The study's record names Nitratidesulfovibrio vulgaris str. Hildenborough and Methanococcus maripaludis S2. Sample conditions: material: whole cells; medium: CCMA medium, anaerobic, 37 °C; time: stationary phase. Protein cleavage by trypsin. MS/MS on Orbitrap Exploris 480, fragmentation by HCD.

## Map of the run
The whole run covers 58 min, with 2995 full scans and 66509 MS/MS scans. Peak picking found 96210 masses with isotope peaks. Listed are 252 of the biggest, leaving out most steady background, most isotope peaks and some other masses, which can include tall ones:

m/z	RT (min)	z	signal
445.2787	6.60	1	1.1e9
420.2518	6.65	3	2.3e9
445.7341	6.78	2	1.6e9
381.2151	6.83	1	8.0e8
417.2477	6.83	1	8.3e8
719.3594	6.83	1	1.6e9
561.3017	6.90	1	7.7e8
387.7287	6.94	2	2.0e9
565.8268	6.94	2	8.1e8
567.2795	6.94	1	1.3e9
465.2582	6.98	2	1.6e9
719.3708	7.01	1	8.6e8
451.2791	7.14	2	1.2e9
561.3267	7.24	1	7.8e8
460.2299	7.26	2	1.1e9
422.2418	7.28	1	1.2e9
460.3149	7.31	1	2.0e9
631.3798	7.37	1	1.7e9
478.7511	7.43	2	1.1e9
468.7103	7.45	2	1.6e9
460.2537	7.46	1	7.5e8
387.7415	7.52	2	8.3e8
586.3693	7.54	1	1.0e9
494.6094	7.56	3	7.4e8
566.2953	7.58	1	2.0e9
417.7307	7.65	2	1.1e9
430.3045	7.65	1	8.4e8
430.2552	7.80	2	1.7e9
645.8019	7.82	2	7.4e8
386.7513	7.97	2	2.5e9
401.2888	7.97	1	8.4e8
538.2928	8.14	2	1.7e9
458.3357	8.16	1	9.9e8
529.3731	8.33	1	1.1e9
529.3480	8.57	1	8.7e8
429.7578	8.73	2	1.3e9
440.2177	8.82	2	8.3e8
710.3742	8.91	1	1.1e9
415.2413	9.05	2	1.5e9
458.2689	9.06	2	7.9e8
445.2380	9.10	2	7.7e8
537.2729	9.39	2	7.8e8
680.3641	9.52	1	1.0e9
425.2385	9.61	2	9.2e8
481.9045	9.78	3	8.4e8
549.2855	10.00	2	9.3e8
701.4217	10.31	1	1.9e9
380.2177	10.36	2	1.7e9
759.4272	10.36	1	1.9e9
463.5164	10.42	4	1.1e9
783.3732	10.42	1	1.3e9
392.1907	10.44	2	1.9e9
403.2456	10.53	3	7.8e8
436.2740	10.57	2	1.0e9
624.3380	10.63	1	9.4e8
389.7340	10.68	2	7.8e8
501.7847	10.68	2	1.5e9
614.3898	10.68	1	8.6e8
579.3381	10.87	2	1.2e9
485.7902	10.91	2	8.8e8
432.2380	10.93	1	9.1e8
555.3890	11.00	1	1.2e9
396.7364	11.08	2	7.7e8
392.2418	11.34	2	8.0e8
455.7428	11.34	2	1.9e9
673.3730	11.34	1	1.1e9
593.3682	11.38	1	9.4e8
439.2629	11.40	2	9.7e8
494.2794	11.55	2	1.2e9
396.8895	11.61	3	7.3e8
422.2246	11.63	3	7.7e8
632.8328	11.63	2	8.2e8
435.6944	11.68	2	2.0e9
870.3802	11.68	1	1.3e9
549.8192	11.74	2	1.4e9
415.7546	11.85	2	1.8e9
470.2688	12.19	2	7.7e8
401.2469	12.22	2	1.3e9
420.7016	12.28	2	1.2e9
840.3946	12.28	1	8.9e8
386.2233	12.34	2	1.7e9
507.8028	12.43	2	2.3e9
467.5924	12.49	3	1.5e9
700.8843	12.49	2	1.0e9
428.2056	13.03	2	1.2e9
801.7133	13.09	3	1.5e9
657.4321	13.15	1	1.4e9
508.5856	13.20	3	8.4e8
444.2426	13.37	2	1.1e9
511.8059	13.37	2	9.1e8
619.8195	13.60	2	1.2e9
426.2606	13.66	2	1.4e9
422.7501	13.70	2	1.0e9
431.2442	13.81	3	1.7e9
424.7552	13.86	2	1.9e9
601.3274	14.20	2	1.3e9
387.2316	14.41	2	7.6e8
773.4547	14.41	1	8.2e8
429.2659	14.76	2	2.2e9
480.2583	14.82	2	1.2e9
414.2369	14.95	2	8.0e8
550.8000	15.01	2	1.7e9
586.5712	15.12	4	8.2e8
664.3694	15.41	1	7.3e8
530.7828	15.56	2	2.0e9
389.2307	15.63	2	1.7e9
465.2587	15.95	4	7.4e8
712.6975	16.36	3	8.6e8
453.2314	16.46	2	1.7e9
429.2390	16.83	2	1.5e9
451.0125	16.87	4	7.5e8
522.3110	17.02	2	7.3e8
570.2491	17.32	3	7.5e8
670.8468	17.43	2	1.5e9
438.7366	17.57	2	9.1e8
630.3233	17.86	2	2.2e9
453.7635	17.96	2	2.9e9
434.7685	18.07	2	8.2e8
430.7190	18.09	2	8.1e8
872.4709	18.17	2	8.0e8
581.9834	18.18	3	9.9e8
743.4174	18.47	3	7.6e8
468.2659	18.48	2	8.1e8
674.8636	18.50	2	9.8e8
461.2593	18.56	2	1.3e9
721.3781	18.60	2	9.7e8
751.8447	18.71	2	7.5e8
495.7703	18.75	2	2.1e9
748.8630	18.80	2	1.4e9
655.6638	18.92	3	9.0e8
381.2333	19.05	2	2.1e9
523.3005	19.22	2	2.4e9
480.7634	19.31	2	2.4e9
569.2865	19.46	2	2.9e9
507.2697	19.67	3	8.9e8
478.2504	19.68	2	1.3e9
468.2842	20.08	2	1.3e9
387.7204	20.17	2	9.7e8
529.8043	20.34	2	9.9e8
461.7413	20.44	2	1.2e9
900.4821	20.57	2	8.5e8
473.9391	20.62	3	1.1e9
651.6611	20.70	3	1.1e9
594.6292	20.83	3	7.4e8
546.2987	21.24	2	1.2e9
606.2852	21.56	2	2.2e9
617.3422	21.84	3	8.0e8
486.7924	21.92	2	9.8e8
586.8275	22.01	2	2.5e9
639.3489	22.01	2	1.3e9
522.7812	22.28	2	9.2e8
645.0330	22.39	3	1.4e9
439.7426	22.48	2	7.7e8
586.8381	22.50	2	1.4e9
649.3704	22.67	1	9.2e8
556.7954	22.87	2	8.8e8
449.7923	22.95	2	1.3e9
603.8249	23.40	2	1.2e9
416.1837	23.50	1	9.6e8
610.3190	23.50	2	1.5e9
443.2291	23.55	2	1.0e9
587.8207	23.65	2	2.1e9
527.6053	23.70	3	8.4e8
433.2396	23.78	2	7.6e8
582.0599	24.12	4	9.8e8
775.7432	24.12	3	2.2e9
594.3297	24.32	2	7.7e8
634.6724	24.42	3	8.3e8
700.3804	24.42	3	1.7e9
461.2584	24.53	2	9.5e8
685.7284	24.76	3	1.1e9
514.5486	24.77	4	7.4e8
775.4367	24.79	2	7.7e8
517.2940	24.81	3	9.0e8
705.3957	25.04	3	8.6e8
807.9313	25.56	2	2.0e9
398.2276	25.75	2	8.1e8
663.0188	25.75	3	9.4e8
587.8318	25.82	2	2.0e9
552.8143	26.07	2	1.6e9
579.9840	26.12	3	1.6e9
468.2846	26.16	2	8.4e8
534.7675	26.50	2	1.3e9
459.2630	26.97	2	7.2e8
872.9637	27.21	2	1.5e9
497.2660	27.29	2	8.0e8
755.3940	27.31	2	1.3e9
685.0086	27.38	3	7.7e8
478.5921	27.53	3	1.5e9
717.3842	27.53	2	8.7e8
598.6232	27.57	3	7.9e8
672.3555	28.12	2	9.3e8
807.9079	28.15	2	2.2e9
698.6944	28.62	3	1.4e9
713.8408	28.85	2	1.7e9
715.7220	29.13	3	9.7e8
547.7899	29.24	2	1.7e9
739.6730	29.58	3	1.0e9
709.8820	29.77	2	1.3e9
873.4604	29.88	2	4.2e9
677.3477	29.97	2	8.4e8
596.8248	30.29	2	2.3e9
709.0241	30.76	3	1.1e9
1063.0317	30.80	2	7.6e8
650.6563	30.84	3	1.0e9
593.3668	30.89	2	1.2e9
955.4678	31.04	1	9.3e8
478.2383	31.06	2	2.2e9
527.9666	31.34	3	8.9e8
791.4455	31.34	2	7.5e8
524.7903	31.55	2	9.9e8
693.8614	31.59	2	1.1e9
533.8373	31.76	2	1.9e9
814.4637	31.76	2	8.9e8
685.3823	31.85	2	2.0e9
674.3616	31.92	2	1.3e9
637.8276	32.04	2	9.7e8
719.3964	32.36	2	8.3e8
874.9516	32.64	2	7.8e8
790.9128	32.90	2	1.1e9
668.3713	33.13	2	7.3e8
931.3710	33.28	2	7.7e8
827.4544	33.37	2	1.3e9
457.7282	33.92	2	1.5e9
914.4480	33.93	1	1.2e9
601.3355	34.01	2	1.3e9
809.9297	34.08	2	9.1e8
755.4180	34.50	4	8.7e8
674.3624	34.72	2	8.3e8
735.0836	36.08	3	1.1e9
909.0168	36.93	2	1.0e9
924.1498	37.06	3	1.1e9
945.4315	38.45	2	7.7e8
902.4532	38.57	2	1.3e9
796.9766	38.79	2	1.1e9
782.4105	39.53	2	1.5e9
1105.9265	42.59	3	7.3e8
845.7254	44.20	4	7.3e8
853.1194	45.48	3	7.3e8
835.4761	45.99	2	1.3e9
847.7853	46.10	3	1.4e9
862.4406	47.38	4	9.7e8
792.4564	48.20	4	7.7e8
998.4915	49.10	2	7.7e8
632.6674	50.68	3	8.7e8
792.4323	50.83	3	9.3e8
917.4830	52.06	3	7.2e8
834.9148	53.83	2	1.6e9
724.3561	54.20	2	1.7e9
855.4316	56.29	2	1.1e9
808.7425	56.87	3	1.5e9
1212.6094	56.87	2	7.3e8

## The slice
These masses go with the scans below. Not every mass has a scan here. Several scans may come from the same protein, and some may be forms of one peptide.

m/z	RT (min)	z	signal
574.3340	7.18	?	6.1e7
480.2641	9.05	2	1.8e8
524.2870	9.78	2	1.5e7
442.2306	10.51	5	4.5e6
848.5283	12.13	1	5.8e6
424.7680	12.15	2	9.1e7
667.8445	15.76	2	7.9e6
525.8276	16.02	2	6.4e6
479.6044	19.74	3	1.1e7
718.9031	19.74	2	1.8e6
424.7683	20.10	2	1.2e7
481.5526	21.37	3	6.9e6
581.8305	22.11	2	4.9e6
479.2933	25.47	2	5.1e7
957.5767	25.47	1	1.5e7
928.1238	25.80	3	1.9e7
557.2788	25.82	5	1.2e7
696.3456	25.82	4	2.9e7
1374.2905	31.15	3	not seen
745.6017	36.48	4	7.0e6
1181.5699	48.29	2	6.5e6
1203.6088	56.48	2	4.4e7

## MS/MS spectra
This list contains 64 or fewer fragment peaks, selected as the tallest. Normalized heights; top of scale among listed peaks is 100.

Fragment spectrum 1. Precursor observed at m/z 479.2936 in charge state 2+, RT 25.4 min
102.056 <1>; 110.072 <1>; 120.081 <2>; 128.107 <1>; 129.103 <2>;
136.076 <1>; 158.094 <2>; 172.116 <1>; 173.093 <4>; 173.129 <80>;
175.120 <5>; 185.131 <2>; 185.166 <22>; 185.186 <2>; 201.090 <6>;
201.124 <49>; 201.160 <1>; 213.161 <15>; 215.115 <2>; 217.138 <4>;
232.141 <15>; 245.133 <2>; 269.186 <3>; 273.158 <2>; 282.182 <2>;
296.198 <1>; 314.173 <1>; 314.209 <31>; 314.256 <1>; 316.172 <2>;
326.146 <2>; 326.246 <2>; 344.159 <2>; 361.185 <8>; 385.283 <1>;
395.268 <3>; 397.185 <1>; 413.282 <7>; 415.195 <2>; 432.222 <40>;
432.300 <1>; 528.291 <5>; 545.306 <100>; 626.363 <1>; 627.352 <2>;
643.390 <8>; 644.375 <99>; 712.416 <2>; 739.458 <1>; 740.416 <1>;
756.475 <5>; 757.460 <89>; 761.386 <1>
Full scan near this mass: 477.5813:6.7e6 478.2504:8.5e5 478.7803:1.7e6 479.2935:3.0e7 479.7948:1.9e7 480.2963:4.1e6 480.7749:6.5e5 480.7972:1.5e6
Fragment ions: 545.306 y5; 644.375 y6; 757.460 y7; 173.129 a2; 201.124 b2; 432.222 y4; 314.209 b3; 185.166 IV-CO internal; 213.161 IV internal; 232.141 y2; 361.185 y3; 413.282 b4; 201.090 AE internal; 175.120 y1; 173.093 AE-CO internal; 395.268 b4-H2O; 326.246 IIV internal; 415.195 y4-NH3; 273.158 y5 2+; 215.115 y2-NH3; 158.094 y1-NH3; 344.159 y3-NH3; 627.352 y6-NH3; 185.131 LA internal; 296.198 b3-H2O; 626.363 y6-H2O; 102.056 immonium E; 314.173 LAE internal; 385.283 a4
Matches:
1) SIIVLAEGR, very high

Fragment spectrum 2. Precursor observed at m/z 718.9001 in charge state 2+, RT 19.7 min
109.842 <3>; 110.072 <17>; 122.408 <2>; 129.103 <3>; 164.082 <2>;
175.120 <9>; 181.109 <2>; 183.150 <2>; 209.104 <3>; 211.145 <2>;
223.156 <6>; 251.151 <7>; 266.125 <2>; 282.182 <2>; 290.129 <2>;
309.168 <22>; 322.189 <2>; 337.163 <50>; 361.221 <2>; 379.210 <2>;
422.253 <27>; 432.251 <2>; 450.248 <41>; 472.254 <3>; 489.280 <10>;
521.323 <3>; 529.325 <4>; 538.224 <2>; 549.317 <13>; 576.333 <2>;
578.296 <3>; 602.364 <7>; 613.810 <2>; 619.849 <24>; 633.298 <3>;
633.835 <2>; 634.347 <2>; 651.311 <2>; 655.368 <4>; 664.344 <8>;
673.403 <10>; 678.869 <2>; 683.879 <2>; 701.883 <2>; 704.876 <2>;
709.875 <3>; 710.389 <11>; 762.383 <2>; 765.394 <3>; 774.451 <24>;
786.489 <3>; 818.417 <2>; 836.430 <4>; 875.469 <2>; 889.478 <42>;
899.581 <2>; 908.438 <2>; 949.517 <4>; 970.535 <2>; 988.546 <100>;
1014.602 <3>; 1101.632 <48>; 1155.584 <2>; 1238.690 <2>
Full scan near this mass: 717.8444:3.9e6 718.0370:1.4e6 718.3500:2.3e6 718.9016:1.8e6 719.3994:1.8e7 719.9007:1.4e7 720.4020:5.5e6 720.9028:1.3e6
Fragment ions: 110.072 immonium H; 710.389 parent-NH3 2+; 673.403 y6; 175.120 y1; 1014.602 y9; 786.489 y7; 633.298 b6-H2O; 576.333 y10 2+; 899.581 y8; 538.224 b5; 651.311 b6
Matches:
1) GIDHDIIVEAAKR, high

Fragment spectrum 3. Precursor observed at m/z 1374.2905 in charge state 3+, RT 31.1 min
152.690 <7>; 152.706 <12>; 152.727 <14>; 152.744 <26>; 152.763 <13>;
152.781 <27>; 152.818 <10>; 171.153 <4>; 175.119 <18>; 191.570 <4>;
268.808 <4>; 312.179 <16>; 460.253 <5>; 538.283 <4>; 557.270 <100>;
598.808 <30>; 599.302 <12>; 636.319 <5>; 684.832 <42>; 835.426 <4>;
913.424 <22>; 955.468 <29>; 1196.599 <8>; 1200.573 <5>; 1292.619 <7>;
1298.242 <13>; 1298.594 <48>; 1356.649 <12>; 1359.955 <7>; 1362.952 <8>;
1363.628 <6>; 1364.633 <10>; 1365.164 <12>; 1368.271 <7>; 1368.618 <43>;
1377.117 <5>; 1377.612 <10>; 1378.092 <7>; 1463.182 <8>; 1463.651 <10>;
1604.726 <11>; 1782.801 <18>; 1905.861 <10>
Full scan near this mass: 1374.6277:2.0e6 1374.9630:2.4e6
Fragment ions: nothing assigned
Matches: no confident match

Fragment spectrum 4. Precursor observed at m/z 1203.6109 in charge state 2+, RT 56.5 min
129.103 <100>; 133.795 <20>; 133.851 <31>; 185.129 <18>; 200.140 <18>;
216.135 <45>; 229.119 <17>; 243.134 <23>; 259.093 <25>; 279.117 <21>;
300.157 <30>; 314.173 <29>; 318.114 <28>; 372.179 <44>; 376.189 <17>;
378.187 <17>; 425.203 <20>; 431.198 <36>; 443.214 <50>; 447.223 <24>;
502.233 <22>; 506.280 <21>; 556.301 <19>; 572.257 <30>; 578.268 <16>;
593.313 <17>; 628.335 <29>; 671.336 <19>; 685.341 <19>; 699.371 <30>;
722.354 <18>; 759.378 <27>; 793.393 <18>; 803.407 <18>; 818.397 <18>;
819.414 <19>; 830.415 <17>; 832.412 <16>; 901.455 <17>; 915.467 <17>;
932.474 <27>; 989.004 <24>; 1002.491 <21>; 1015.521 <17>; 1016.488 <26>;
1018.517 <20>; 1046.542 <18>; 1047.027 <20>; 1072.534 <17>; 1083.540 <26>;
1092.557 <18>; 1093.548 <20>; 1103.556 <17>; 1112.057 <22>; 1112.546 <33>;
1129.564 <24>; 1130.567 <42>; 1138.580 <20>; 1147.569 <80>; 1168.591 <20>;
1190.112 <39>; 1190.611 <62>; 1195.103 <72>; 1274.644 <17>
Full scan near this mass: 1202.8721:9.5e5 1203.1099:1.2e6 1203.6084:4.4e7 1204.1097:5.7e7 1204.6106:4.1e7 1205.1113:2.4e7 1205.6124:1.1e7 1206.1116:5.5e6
Fragment ions: nothing assigned
Matches: no peptide assigned

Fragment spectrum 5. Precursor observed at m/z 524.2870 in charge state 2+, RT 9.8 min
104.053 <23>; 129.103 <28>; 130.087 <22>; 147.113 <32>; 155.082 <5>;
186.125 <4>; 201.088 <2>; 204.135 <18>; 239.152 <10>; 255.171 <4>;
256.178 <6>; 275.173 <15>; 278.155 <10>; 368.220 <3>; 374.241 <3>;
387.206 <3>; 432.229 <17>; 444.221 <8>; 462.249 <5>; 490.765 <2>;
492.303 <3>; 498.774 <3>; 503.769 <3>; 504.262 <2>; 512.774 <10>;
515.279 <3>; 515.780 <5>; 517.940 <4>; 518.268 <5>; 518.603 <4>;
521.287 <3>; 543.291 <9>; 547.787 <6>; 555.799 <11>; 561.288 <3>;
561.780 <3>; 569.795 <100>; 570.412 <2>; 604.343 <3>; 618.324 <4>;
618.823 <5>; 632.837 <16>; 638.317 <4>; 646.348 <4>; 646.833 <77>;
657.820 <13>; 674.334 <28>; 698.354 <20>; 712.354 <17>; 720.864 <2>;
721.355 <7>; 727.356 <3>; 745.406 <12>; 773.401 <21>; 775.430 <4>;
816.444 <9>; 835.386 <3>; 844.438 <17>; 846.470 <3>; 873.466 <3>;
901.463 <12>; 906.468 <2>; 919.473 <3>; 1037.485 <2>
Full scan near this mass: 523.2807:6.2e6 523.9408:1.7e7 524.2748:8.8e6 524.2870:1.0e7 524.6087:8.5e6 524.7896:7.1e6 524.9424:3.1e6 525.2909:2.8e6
Fragment ions: 147.113 y1; 674.334 b6; 129.103 y1-H2O; 104.053 immonium M; 130.087 y1-NH3; 773.401 b7; 204.135 y2; 844.438 b8; 275.173 y3; 745.406 a7; 901.463 b9; 543.291 b5; 816.444 a8; 444.221 b4; 186.125 y2-H2O; 515.279 parent-H2O 2+; 873.466 a9; 374.241 y4; 387.206 b7 2+
Matches:
1) RATDVMVAGK, very high

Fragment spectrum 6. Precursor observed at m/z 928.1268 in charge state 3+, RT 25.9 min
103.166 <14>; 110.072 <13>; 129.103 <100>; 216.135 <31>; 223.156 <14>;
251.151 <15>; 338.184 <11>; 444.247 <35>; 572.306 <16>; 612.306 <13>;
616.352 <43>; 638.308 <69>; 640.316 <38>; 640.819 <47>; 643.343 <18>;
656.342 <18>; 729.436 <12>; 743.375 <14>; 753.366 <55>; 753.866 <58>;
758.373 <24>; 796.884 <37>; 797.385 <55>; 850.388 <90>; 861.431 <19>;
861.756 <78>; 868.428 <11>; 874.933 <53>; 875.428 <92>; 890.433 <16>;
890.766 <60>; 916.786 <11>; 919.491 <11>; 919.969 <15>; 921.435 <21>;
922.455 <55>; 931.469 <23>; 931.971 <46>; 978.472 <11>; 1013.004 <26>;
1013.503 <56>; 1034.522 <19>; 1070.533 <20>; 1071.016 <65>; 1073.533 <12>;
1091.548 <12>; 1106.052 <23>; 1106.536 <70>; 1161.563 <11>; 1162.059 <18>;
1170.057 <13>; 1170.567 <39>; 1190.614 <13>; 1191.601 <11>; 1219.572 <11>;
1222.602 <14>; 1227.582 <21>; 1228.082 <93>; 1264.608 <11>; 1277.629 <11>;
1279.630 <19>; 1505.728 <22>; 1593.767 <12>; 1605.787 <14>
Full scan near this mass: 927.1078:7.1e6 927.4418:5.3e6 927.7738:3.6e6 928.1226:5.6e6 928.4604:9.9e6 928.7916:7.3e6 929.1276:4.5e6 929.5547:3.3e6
Fragment ions: 875.428 y15 2+ M+1; 850.388 y6; 638.308 y4; 753.866 y12 2+ M+1; 1013.503 y17 2+ M+1; 922.455 parent-NH3 3+; 753.366 y12 2+; 797.385 y13 2+ M+1; 874.933 y15 2+; 640.819 y10 2+ M+1; 931.971 y16 2+ M+1; 640.316 y10 2+; 796.884 y13 2+; 444.247 b4; 1013.004 y17 2+; 758.373 b7; 931.469 y16 2+; 1505.728 y12; 921.435 b8; 1227.582 y21 2+; 1034.522 b9; 1279.630 y10; 643.343 b6; 1162.059 y20-NH3 2+ M+1; 656.342 PEGPFK internal; 572.306 b5; 890.433 y23 3+; 1222.602 y9; 743.375 b14-H2O 2+; 1170.057 y20 2+; 1190.614 b11; 110.072 immonium H; 1091.548 b10; 1073.533 b10-H2O; 1161.563 y20-NH3 2+; 338.184 y2; 978.472 y7; 1277.629 b12
Matches:
1) LSKDQADYIGVSPEGPFKPDHYRY, very high

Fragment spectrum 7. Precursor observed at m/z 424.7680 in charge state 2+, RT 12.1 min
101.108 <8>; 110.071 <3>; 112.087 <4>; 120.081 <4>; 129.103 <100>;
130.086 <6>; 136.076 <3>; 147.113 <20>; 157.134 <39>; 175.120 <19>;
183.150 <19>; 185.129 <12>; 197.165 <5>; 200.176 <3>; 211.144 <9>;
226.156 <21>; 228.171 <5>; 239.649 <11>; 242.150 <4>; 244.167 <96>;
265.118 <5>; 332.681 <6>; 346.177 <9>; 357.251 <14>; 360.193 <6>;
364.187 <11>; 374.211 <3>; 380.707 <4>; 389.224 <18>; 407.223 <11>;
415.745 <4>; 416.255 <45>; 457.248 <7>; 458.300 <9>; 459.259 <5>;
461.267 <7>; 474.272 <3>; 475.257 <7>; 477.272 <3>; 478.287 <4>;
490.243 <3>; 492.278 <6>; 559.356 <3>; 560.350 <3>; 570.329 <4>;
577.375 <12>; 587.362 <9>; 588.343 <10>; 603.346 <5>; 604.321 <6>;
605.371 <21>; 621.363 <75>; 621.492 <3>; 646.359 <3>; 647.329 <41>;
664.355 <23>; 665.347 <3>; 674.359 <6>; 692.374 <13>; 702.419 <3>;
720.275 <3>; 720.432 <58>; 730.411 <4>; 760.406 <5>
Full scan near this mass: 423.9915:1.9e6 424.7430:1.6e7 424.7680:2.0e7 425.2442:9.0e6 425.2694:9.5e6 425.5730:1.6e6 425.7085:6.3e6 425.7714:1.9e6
Fragment ions: 129.103 y1-H2O; 244.167 y2; 621.363 y5; 720.432 y6; 416.255 parent-NH3 2+; 226.156 y2-H2O; 605.371 b5; 147.113 y1; 357.251 y3; 577.375 a5; 364.187 VYT internal; 588.343 b5-NH3; 458.300 y4; 587.362 b5-H2O; 346.177 VYT-H2O internal; 211.144 b2-NH3; 101.108 a1; 475.257 b4-NH3; 130.086 y1-NH3; 492.278 b4; 228.171 b2; 603.346 y5-H2O; 265.118 YT internal; 702.419 b6; 477.272 VYTL internal; 474.272 b4-H2O; 200.176 a2; 136.076 immonium Y; 374.211 b3-NH3
Matches:
1) KVYTLPK, very high

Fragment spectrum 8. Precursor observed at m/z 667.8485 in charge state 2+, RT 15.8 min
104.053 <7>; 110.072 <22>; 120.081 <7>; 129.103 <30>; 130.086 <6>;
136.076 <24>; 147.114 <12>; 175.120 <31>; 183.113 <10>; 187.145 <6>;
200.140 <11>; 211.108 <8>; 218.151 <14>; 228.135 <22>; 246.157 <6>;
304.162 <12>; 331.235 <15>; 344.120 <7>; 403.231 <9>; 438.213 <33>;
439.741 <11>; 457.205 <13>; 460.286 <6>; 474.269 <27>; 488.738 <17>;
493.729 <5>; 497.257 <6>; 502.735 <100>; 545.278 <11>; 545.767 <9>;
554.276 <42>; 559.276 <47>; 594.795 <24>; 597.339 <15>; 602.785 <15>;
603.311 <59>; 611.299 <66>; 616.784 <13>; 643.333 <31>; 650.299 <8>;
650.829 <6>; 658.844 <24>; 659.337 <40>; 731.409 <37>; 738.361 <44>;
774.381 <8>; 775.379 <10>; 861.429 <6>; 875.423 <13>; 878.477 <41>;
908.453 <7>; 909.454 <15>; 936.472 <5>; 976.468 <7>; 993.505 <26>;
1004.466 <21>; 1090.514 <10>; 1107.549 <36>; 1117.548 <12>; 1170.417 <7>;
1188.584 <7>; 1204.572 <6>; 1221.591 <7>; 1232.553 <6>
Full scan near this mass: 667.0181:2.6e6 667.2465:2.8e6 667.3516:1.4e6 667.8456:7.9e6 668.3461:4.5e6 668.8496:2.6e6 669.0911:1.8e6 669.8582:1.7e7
Fragment ions: 611.299 y10 2+; 603.311 y5; 554.276 y9 2+; 878.477 y7; 731.409 y6; 1107.549 y9; 175.120 y1; 474.269 y4; 993.505 y8; 228.135 b2; 488.738 y8-NH3 2+; 602.785 y10-NH3 2+; 457.205 b4; 304.162 y2; 545.278 y9-H2O 2+; 439.741 y7 2+; 200.140 a2; 1090.514 y9-NH3; 545.767 y9-NH3 2+; 403.231 y3; 211.108 b2-NH3; 344.120 NND internal; 120.081 immonium F; 1221.591 y10; 976.468 y8-NH3; 497.257 y8 2+; 1204.572 y10-NH3
Matches:
1) LNNDFKEAVER, high

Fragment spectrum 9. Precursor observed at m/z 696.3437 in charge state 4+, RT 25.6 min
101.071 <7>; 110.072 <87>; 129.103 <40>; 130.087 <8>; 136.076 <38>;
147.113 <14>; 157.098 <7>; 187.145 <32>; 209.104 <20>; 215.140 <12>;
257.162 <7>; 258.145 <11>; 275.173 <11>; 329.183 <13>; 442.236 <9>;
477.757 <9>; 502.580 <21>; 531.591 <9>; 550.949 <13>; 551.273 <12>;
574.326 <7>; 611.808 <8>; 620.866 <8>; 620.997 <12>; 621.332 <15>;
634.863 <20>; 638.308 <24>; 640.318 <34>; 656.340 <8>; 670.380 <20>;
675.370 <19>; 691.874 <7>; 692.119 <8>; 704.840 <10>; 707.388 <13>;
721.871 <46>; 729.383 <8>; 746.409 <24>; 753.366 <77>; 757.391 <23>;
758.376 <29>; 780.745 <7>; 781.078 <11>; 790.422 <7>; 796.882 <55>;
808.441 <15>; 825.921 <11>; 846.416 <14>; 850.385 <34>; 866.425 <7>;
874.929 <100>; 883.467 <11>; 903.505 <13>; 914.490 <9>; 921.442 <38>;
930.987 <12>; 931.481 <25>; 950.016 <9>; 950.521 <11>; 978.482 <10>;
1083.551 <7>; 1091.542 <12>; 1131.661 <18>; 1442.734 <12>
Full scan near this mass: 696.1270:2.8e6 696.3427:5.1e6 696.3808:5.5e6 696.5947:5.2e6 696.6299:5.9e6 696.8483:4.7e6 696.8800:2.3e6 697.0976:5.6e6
Same neutral mass as scan 6, in a different charge state and at about the same time. The peaks in common include scan 6's b10, y4, y6, y7, y10 2+, y12 2+, y13 2+ and y15 2+.
Fragment ions: 874.929 y15 2+; 110.072 immonium H; 753.366 y12 2+; 796.882 y13 2+; 129.103 GV-CO internal; 136.076 immonium Y; 921.442 b8; 850.385 y6; 640.318 y10 2+; 758.376 b7; 638.308 y4; 502.580 y12 3+; 846.416 y14 2+; 1091.542 b10; 704.840 y11 2+; 978.482 y7; 531.591 y13 3+; 611.808 y9 2+; 656.340 PEGPFK internal; 157.098 GV internal; 101.071 immonium Q
Matches:
1) LSKDQADYIGVSPEGPFKPDHYRY, very high
Further peaks fit a co-eluting peptide: TLNLHQTIPLHAPYVEAHATGIEQK (4+, m/z 696.13): 147.113 y1; 215.140 b2; 275.173 y2; 329.183 b3; 574.326 y5; 675.370 y6; 707.388 b6; 746.409 y7; 808.441 b7; 883.467 y8; 1083.551 y10; 1131.661 b10; 1442.734 y13

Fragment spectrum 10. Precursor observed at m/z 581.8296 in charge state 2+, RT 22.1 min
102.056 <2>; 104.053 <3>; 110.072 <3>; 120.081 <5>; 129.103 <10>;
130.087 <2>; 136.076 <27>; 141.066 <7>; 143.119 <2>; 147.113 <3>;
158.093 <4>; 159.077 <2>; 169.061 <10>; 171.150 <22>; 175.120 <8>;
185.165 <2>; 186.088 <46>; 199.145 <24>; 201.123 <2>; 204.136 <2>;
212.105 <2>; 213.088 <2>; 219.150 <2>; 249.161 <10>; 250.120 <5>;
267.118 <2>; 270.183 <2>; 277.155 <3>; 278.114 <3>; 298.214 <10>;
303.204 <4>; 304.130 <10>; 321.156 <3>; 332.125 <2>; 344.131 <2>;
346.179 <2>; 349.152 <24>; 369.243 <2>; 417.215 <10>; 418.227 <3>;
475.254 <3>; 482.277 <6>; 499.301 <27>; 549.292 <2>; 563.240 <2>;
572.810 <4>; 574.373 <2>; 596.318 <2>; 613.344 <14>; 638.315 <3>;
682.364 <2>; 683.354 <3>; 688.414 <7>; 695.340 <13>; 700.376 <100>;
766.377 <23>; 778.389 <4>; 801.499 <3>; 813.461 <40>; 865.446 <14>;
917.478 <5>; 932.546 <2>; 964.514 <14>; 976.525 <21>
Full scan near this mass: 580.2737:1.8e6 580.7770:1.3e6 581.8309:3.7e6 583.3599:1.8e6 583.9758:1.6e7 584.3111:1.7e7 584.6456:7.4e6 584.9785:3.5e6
Fragment ions: 136.076 immonium Y; 349.152 AGYG internal; 199.145 b2; 766.377 y8; 171.150 a2; 865.446 y9; 964.514 y10; 695.340 y7; 298.214 b3; 129.103 y1-H2O; 303.204 y3; 475.254 y5; 278.114 GYG internal; 638.315 y6; 147.113 y1; 204.136 y2; 270.183 VVA internal; 130.087 y1-NH3
Matches:
1) VVVVAGYGDVGK, very high

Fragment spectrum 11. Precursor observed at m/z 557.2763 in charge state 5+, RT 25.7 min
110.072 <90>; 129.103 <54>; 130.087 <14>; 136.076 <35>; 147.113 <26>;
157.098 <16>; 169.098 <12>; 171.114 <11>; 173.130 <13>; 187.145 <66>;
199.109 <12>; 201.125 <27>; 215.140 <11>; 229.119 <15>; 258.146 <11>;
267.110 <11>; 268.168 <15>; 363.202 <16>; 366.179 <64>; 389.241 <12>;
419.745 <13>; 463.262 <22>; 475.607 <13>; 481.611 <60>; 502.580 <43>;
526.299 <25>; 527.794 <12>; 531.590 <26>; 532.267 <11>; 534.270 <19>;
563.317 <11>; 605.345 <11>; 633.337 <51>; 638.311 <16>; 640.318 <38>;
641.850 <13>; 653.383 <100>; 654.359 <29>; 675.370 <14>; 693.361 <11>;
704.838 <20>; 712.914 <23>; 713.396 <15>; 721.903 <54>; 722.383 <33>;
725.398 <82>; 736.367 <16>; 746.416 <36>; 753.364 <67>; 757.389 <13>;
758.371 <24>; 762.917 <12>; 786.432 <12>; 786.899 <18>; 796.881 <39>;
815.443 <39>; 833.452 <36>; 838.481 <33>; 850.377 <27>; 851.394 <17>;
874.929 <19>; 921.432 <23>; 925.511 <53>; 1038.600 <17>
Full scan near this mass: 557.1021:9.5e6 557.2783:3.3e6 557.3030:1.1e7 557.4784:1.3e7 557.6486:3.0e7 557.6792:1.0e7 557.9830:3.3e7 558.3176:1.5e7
The same neutral mass as scan 9, at another charge and at about the same time. The peaks in common include scan 9's y6, y10 2+, y11 2+, y12 2+, y12 3+, y13 2+, y13 3+ and y15 2+.
Fragment ions: 110.072 immonium H; 753.364 y12 2+; 502.580 y12 3+; 796.881 y13 2+; 640.318 y10 2+; 136.076 immonium Y; 850.377 y6; 201.125 b2; 531.590 y13 3+; 758.371 b7; 921.432 b8; 704.838 y11 2+; 874.929 y15 2+; 638.311 y4; 173.130 a2
Matches:
1) LSKDQADYIGVSPEGPFKPDHYRY, high
Further peaks fit a co-eluting peptide: VEHPAVLSLAQHLEK (3+, m/z 557.65): 147.113 y1; 229.119 b2; 366.179 b3; 389.241 y3; 526.299 y4; 534.270 b5; 633.337 b6; 654.359 y5; 725.398 y6; 833.452 b8; 838.481 y7; 925.511 y8; 1038.600 y9

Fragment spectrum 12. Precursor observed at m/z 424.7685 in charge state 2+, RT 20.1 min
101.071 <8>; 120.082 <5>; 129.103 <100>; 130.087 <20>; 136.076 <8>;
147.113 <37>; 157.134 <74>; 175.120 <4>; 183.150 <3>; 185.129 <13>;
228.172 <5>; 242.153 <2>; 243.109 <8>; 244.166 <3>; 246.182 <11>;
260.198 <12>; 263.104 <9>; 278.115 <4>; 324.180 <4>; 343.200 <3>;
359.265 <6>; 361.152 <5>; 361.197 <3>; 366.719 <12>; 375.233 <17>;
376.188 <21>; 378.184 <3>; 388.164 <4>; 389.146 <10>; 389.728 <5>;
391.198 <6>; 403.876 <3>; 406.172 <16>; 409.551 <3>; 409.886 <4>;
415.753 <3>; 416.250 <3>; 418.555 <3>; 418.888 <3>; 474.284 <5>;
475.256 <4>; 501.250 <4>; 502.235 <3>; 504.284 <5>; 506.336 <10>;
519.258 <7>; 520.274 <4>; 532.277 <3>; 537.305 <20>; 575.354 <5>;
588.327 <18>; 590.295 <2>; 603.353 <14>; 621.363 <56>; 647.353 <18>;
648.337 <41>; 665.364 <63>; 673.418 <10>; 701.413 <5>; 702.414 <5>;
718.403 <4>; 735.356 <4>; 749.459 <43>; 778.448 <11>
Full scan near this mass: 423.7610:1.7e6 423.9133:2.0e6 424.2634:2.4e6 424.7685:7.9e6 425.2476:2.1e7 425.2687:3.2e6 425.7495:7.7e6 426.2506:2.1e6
Fragment ions: 129.103 y1-H2O; 147.113 y1; 130.087 y1-NH3; 603.353 b5; 246.182 y2; 136.076 immonium Y; 391.198 b3; 504.284 b4; 575.354 a5; 228.172 y2-H2O; 416.250 parent-NH3 2+
Matches:
1) LNYIVVK, very low
2) VKYTLPK, very low
3) KVYTLPK, very low
Further peaks fit a co-eluting peptide: ALQNYLK (2+, m/z 425.25): 185.129 b2; 260.198 y2; 537.305 y4; 590.295 b5; 665.364 y5; 778.448 y6

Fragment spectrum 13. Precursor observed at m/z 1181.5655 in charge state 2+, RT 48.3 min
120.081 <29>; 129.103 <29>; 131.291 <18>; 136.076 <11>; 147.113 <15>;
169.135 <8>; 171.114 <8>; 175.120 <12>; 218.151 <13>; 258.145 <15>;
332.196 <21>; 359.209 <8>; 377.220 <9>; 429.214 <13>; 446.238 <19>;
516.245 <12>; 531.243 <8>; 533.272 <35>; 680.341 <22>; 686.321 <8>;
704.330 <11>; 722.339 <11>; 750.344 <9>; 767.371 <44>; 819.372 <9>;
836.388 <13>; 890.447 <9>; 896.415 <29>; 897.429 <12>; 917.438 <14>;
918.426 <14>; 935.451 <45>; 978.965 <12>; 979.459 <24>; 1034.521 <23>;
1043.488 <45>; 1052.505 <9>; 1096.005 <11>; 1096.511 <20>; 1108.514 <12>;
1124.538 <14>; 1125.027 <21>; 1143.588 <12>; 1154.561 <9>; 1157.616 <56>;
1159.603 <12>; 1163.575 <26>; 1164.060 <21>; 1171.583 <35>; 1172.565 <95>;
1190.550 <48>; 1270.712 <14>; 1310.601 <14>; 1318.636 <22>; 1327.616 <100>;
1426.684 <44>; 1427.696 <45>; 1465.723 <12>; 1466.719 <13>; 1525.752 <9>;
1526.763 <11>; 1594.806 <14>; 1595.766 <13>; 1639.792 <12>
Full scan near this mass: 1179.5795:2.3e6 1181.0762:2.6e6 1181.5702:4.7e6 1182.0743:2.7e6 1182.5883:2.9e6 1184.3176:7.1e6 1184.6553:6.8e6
Fragment ions: nothing assigned
Matches: no confident match

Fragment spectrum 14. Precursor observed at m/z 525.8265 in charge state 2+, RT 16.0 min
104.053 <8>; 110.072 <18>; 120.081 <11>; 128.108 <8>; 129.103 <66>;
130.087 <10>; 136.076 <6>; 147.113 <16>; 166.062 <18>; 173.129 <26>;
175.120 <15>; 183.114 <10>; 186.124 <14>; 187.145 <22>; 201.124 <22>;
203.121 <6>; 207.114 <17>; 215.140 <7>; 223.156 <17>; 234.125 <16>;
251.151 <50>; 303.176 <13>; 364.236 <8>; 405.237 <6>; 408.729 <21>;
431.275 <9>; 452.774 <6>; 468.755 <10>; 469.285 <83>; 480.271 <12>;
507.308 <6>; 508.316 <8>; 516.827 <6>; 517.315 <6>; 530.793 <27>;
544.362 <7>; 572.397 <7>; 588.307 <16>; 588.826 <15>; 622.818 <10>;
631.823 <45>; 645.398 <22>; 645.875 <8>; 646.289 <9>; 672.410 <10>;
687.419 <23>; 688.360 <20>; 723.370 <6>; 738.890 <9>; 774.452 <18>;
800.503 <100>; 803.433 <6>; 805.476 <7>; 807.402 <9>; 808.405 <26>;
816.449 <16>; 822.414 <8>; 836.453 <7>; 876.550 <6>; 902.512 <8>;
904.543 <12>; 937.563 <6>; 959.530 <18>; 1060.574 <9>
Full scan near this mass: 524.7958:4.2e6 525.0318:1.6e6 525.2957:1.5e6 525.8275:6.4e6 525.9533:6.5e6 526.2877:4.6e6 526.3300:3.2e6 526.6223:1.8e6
Fragment ions: 800.503 y7; 469.285 y8 2+; 129.103 y1-H2O; 251.151 b2; 687.419 y6; 110.072 immonium H; 223.156 a2; 147.113 y1; 904.543 b8; 130.087 y1-NH3; 364.236 b3; 572.397 y5; 805.476 b7; 452.774 b8 2+; 517.315 parent-NH3 2+; 516.827 parent-H2O 2+; 876.550 a8; 937.563 y8
Matches:
1) LHLDRLGVK, very high
Further peaks fit a co-eluting peptide: VTLSDTGQETLKGAR (3+, m/z 525.95): 175.120 y1; 201.124 b2; 431.275 y4; 544.362 y5; 774.452 y7; 902.512 y8; 959.530 y9; 1060.574 y10

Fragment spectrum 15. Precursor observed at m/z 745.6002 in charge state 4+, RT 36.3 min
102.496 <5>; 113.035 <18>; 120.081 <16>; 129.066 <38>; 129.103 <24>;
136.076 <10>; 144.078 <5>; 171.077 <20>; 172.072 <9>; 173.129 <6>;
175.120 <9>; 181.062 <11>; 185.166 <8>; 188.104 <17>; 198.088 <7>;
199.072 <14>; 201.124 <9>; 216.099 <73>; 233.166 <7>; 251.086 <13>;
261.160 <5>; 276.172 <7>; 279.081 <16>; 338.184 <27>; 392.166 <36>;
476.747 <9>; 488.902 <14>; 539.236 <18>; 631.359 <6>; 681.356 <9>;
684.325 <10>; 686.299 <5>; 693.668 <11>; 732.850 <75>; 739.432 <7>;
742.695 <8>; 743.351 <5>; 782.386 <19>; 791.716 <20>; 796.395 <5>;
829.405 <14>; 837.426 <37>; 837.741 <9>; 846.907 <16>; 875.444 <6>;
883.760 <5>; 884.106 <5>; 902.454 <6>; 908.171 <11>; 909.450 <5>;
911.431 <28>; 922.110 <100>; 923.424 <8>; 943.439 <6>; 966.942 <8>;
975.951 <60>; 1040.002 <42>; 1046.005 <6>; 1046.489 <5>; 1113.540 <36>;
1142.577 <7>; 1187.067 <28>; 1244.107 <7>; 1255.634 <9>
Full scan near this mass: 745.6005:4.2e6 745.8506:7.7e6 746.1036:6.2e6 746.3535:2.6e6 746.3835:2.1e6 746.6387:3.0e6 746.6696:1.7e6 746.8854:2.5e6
Fragment ions: nothing assigned
Matches: none found

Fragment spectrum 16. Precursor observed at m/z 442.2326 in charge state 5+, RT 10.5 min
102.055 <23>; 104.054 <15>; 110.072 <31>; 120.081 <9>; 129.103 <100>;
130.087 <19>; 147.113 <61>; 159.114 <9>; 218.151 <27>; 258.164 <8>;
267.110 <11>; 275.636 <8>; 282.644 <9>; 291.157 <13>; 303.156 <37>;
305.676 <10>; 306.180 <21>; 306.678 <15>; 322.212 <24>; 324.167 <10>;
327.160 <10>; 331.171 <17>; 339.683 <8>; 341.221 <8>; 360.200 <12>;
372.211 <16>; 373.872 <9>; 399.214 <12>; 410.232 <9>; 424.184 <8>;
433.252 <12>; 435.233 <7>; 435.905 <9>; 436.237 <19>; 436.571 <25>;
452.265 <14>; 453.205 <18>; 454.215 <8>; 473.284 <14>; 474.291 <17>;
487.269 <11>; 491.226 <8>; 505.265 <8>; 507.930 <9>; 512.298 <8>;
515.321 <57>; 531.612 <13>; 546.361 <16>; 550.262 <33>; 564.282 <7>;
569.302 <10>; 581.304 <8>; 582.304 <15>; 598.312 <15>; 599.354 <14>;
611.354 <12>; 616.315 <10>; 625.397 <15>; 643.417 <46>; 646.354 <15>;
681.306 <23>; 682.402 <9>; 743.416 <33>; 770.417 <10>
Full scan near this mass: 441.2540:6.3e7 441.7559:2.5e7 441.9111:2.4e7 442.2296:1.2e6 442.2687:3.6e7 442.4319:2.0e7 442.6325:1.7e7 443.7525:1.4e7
Fragment ions: nothing assigned
Matches: unassigned

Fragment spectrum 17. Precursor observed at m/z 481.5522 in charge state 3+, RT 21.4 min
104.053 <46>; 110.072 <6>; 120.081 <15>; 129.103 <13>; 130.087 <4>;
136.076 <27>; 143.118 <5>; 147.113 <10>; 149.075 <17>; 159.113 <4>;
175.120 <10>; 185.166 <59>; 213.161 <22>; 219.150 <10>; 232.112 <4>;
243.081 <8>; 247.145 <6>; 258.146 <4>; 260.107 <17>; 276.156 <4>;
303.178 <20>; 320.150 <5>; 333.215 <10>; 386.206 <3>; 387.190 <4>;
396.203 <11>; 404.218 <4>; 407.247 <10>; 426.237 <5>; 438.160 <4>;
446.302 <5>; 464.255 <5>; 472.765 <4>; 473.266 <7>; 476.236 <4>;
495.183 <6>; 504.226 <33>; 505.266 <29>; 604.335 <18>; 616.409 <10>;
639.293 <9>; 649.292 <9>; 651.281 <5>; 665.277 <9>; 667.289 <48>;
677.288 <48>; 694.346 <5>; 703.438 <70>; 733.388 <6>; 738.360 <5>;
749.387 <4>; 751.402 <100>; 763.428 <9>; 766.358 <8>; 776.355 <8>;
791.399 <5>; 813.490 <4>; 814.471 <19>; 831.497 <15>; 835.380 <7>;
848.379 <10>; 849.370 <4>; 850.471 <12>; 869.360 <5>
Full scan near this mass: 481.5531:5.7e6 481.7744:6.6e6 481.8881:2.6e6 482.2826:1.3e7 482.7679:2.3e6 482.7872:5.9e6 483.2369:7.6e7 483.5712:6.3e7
Fragment ions: nothing assigned
Matches: not identified

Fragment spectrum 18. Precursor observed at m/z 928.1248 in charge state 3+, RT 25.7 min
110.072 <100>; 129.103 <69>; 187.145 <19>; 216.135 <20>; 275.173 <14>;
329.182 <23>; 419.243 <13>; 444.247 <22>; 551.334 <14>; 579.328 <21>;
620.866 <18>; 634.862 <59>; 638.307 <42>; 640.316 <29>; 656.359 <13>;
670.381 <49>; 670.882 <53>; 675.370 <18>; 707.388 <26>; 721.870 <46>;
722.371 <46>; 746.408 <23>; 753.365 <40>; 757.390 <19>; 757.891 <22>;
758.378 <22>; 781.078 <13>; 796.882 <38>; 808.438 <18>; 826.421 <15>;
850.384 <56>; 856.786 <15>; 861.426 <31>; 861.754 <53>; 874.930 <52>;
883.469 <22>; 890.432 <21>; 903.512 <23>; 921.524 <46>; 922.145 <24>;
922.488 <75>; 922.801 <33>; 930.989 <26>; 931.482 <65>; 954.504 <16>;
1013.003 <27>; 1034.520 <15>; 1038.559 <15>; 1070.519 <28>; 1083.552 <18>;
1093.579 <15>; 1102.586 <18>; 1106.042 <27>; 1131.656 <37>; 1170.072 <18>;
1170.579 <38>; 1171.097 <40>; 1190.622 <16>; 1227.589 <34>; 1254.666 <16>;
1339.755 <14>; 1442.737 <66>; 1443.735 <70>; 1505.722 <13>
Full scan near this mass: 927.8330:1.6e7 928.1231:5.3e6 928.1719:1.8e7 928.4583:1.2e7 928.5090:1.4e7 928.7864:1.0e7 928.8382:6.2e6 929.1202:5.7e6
The same precursor as scan 6 and at about the same time. The peaks in common include scan 6's y12 2+, y13 2+, y15 2+, y16 2+, y17 2+, y20 2+, y21 2+ and y23 3+.
Fragment ions: 110.072 immonium H; 931.482 y16 2+; 850.384 y6; 861.754 y22 3+ M+1; 874.930 y15 2+; 722.371 PFKPDH internal; 638.307 y4; 753.365 y12 2+; 796.882 y13 2+; 1170.579 y20 2+ M+1; 1227.589 y21 2+; 861.426 y22 3+; 640.316 y10 2+; 1070.519 y18 2+; 1013.003 y17 2+; 1106.042 y19 2+; 444.247 b4; 758.378 b7; 890.432 y23 3+; 1170.072 y20 2+; 1190.622 b11; 1034.520 b9; 1505.722 y12
Matches:
1) LSKDQADYIGVSPEGPFKPDHYRY, very high
Further peaks fit a co-eluting peptide: TLNLHQTIPLHAPYVEAHATGIEQK (3+, m/z 927.83): 275.173 y2; 329.182 b3; 579.328 b5; 675.370 y6; 707.388 b6; 746.408 y7; 808.438 b7; 883.469 y8; 921.524 b8; 954.504 y9; 1083.552 y10; 1131.656 b10; 1339.755 b12; 1442.737 y13

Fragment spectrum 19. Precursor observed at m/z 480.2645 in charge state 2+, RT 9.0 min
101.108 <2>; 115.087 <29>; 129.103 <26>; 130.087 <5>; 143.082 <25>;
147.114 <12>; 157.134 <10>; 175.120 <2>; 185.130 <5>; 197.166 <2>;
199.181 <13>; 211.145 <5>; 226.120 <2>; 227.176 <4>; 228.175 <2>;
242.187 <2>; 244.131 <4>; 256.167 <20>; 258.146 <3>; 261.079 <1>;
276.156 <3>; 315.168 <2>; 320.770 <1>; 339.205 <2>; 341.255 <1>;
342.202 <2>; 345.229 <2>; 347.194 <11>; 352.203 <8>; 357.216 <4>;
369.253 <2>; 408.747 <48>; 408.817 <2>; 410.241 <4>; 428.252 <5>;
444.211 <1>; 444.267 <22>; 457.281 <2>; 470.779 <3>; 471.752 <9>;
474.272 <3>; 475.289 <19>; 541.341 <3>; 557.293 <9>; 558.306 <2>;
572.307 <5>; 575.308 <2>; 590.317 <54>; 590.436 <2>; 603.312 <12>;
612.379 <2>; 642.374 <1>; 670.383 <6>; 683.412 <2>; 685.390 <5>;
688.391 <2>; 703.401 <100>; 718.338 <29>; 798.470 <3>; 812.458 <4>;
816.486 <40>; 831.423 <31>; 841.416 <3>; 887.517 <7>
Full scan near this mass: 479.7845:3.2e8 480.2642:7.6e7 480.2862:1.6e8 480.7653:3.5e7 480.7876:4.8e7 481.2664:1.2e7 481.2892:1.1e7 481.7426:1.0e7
Fragment ions: 831.423 y7; 718.338 y6; 603.312 y5; 471.752 parent-NH3 2+; 357.216 b3; 474.272 y4; 339.205 b3-H2O; 101.108 a1; 175.120 y1; 345.229 y3; 242.187 b2
Matches:
1) KLDEEVAR, very high
Further peaks fit a co-eluting peptide: AAIIDKAEK (2+, m/z 479.78): 143.082 b2; 147.114 y1; 256.167 b3; 276.156 y2; 347.194 y3; 369.253 b4; 475.289 y4; 590.317 y5; 683.412 b7; 703.401 y6; 812.458 b8; 816.486 y7; 887.517 y8

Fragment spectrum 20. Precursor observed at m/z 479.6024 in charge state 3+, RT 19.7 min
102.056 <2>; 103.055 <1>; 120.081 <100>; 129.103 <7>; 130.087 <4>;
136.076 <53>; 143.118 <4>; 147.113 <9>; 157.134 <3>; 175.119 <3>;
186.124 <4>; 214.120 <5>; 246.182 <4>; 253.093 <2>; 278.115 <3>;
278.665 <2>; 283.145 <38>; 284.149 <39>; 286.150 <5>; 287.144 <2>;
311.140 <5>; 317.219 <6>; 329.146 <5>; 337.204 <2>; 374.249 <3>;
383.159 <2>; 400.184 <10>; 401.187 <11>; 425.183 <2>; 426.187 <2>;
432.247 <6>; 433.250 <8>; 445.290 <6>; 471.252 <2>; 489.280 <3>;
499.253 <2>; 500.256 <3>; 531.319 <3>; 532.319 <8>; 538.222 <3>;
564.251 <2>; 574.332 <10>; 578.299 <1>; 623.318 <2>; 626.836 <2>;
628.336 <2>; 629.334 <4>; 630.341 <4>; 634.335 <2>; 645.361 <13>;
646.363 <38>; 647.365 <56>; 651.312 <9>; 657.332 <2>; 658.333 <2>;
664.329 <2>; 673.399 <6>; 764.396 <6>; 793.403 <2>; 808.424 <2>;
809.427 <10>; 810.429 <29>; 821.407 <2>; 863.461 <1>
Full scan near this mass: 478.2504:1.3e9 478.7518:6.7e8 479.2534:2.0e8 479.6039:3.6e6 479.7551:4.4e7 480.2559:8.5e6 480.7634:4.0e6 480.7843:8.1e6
The same neutral mass as scan 2, in a different charge state and at about the same time. The peaks in common include scan 2's b5, b6, y1 and y6.
Fragment ions: 574.332 y5; 651.312 b6; 445.290 y4; 764.396 b7; 673.399 y6; 143.118 a2; 374.249 y3; 175.119 y1; 538.222 b5; 102.056 immonium E; 623.318 a6; 278.665 y5-H2O 2+; 337.204 y6 2+; 863.461 b8
Matches:
1) GIDHDIIVEAAKR, high
Further peaks fit a co-eluting peptide: FYNVDAVK (2+, m/z 478.25): 147.113 y1; 246.182 y2; 311.140 b2; 317.219 y3; 425.183 b3; 432.247 y4; 645.361 y6; 808.424 y7

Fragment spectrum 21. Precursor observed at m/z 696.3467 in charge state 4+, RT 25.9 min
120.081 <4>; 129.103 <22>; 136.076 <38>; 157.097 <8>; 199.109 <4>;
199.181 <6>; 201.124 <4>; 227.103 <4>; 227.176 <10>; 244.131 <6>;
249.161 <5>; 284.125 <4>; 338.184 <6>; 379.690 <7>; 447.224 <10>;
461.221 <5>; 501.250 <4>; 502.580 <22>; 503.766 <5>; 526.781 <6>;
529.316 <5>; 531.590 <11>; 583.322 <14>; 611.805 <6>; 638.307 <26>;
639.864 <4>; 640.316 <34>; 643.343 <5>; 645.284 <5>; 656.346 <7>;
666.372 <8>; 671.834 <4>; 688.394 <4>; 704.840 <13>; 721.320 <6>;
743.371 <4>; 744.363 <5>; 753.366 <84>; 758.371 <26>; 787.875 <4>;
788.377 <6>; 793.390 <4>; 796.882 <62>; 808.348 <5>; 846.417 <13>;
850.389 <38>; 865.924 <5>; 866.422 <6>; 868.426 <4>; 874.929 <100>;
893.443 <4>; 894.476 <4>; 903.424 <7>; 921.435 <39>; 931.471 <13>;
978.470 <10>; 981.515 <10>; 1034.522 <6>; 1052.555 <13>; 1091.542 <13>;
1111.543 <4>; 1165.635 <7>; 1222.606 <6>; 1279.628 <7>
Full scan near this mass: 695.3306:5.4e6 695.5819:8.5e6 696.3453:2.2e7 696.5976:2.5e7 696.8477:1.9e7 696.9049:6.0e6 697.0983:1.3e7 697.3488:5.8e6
The same neutral mass as scan 6, at another charge and at about the same time. Shared peaks include scan 6's y6, y9, y10, y10 2+, y12 2+, y13 2+, y15 2+ and y16 2+.
Fragment ions: 874.929 y15 2+; 753.366 y12 2+; 796.882 y13 2+; 921.435 b8; 850.389 y6; 136.076 immonium Y; 640.316 y10 2+; 638.307 y4; 758.371 b7; 129.103 GV-CO internal; 502.580 y12 3+; 846.417 y14 2+; 931.471 y16 2+; 704.840 y11 2+; 1091.542 b10; 531.590 y13 3+; 157.097 GV internal; 656.346 PEGPFK internal; 903.424 b8-H2O; 379.690 b7 2+; 1279.628 y10; 866.422 y15-NH3 2+; 1034.522 b9; 244.131 KD internal; 611.805 y9 2+; 788.377 y13-H2O 2+ M+1; 1222.606 y9; 338.184 y2; 865.924 y15-H2O 2+; 461.221 b8 2+; 744.363 y12-H2O 2+; 643.343 b6; 227.103 PE internal; 199.109 PE-CO internal; 743.371 b14-H2O 2+; 501.250 y3; 787.875 y13-H2O 2+; 893.443 a8; 120.081 immonium F; 201.124 b2; 284.125 PEG internal
Matches:
1) LSKDQADYIGVSPEGPFKPDHYRY, very high

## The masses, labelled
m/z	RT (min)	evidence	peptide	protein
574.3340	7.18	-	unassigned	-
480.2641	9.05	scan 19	KLDEEVAR	ahcY
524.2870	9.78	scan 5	RATDVMVAGK	ahcY
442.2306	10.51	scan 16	unassigned	-
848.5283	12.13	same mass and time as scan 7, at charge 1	KVYTLPK	ahcY
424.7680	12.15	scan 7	KVYTLPK	ahcY
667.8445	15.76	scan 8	LNNDFKEAVER	Bacterial extracellular solute-binding protein, family 3 (Q726G9)
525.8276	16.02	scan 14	LHLDRLGVK	ahcY
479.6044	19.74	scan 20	GIDHDIIVEAAKR	Bacterial extracellular solute-binding protein, family 3 (Q726G9)
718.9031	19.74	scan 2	GIDHDIIVEAAKR	Bacterial extracellular solute-binding protein, family 3 (Q726G9)
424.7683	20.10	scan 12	LNYIVVK (only a guess)	smc1, if the peptide is right
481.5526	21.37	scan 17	unassigned	-
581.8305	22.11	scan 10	VVVVAGYGDVGK	ahcY
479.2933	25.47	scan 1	SIIVLAEGR	ahcY
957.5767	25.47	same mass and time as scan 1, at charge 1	SIIVLAEGR	ahcY
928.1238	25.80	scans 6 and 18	LSKDQADYIGVSPEGPFKPDHYRY	ahcY
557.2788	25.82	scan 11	LSKDQADYIGVSPEGPFKPDHYRY	ahcY
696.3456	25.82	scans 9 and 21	LSKDQADYIGVSPEGPFKPDHYRY	ahcY
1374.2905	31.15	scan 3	unassigned	-
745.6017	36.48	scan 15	unassigned	-
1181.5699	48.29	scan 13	unassigned	-
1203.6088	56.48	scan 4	unassigned	-

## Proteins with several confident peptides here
- Scans 1, 5, 6, 7, 9, 10, 11, 14, 18, 19 and 21: 7 peptides of Adenosylhomocysteinase (ahcY, Q72EH1, Nitratidesulfovibrio vulgaris). These scans cover residues 252-273, 383-391, 429-452 and 456-479 of its 479 residues.
- Scans 2, 8 and 20: 2 peptides of Bacterial extracellular solute-binding protein, family 3 (DVU_3139, Q726G9, Nitratidesulfovibrio vulgaris). These scans cover residues 50-62 and 145-155 of its 258 residues.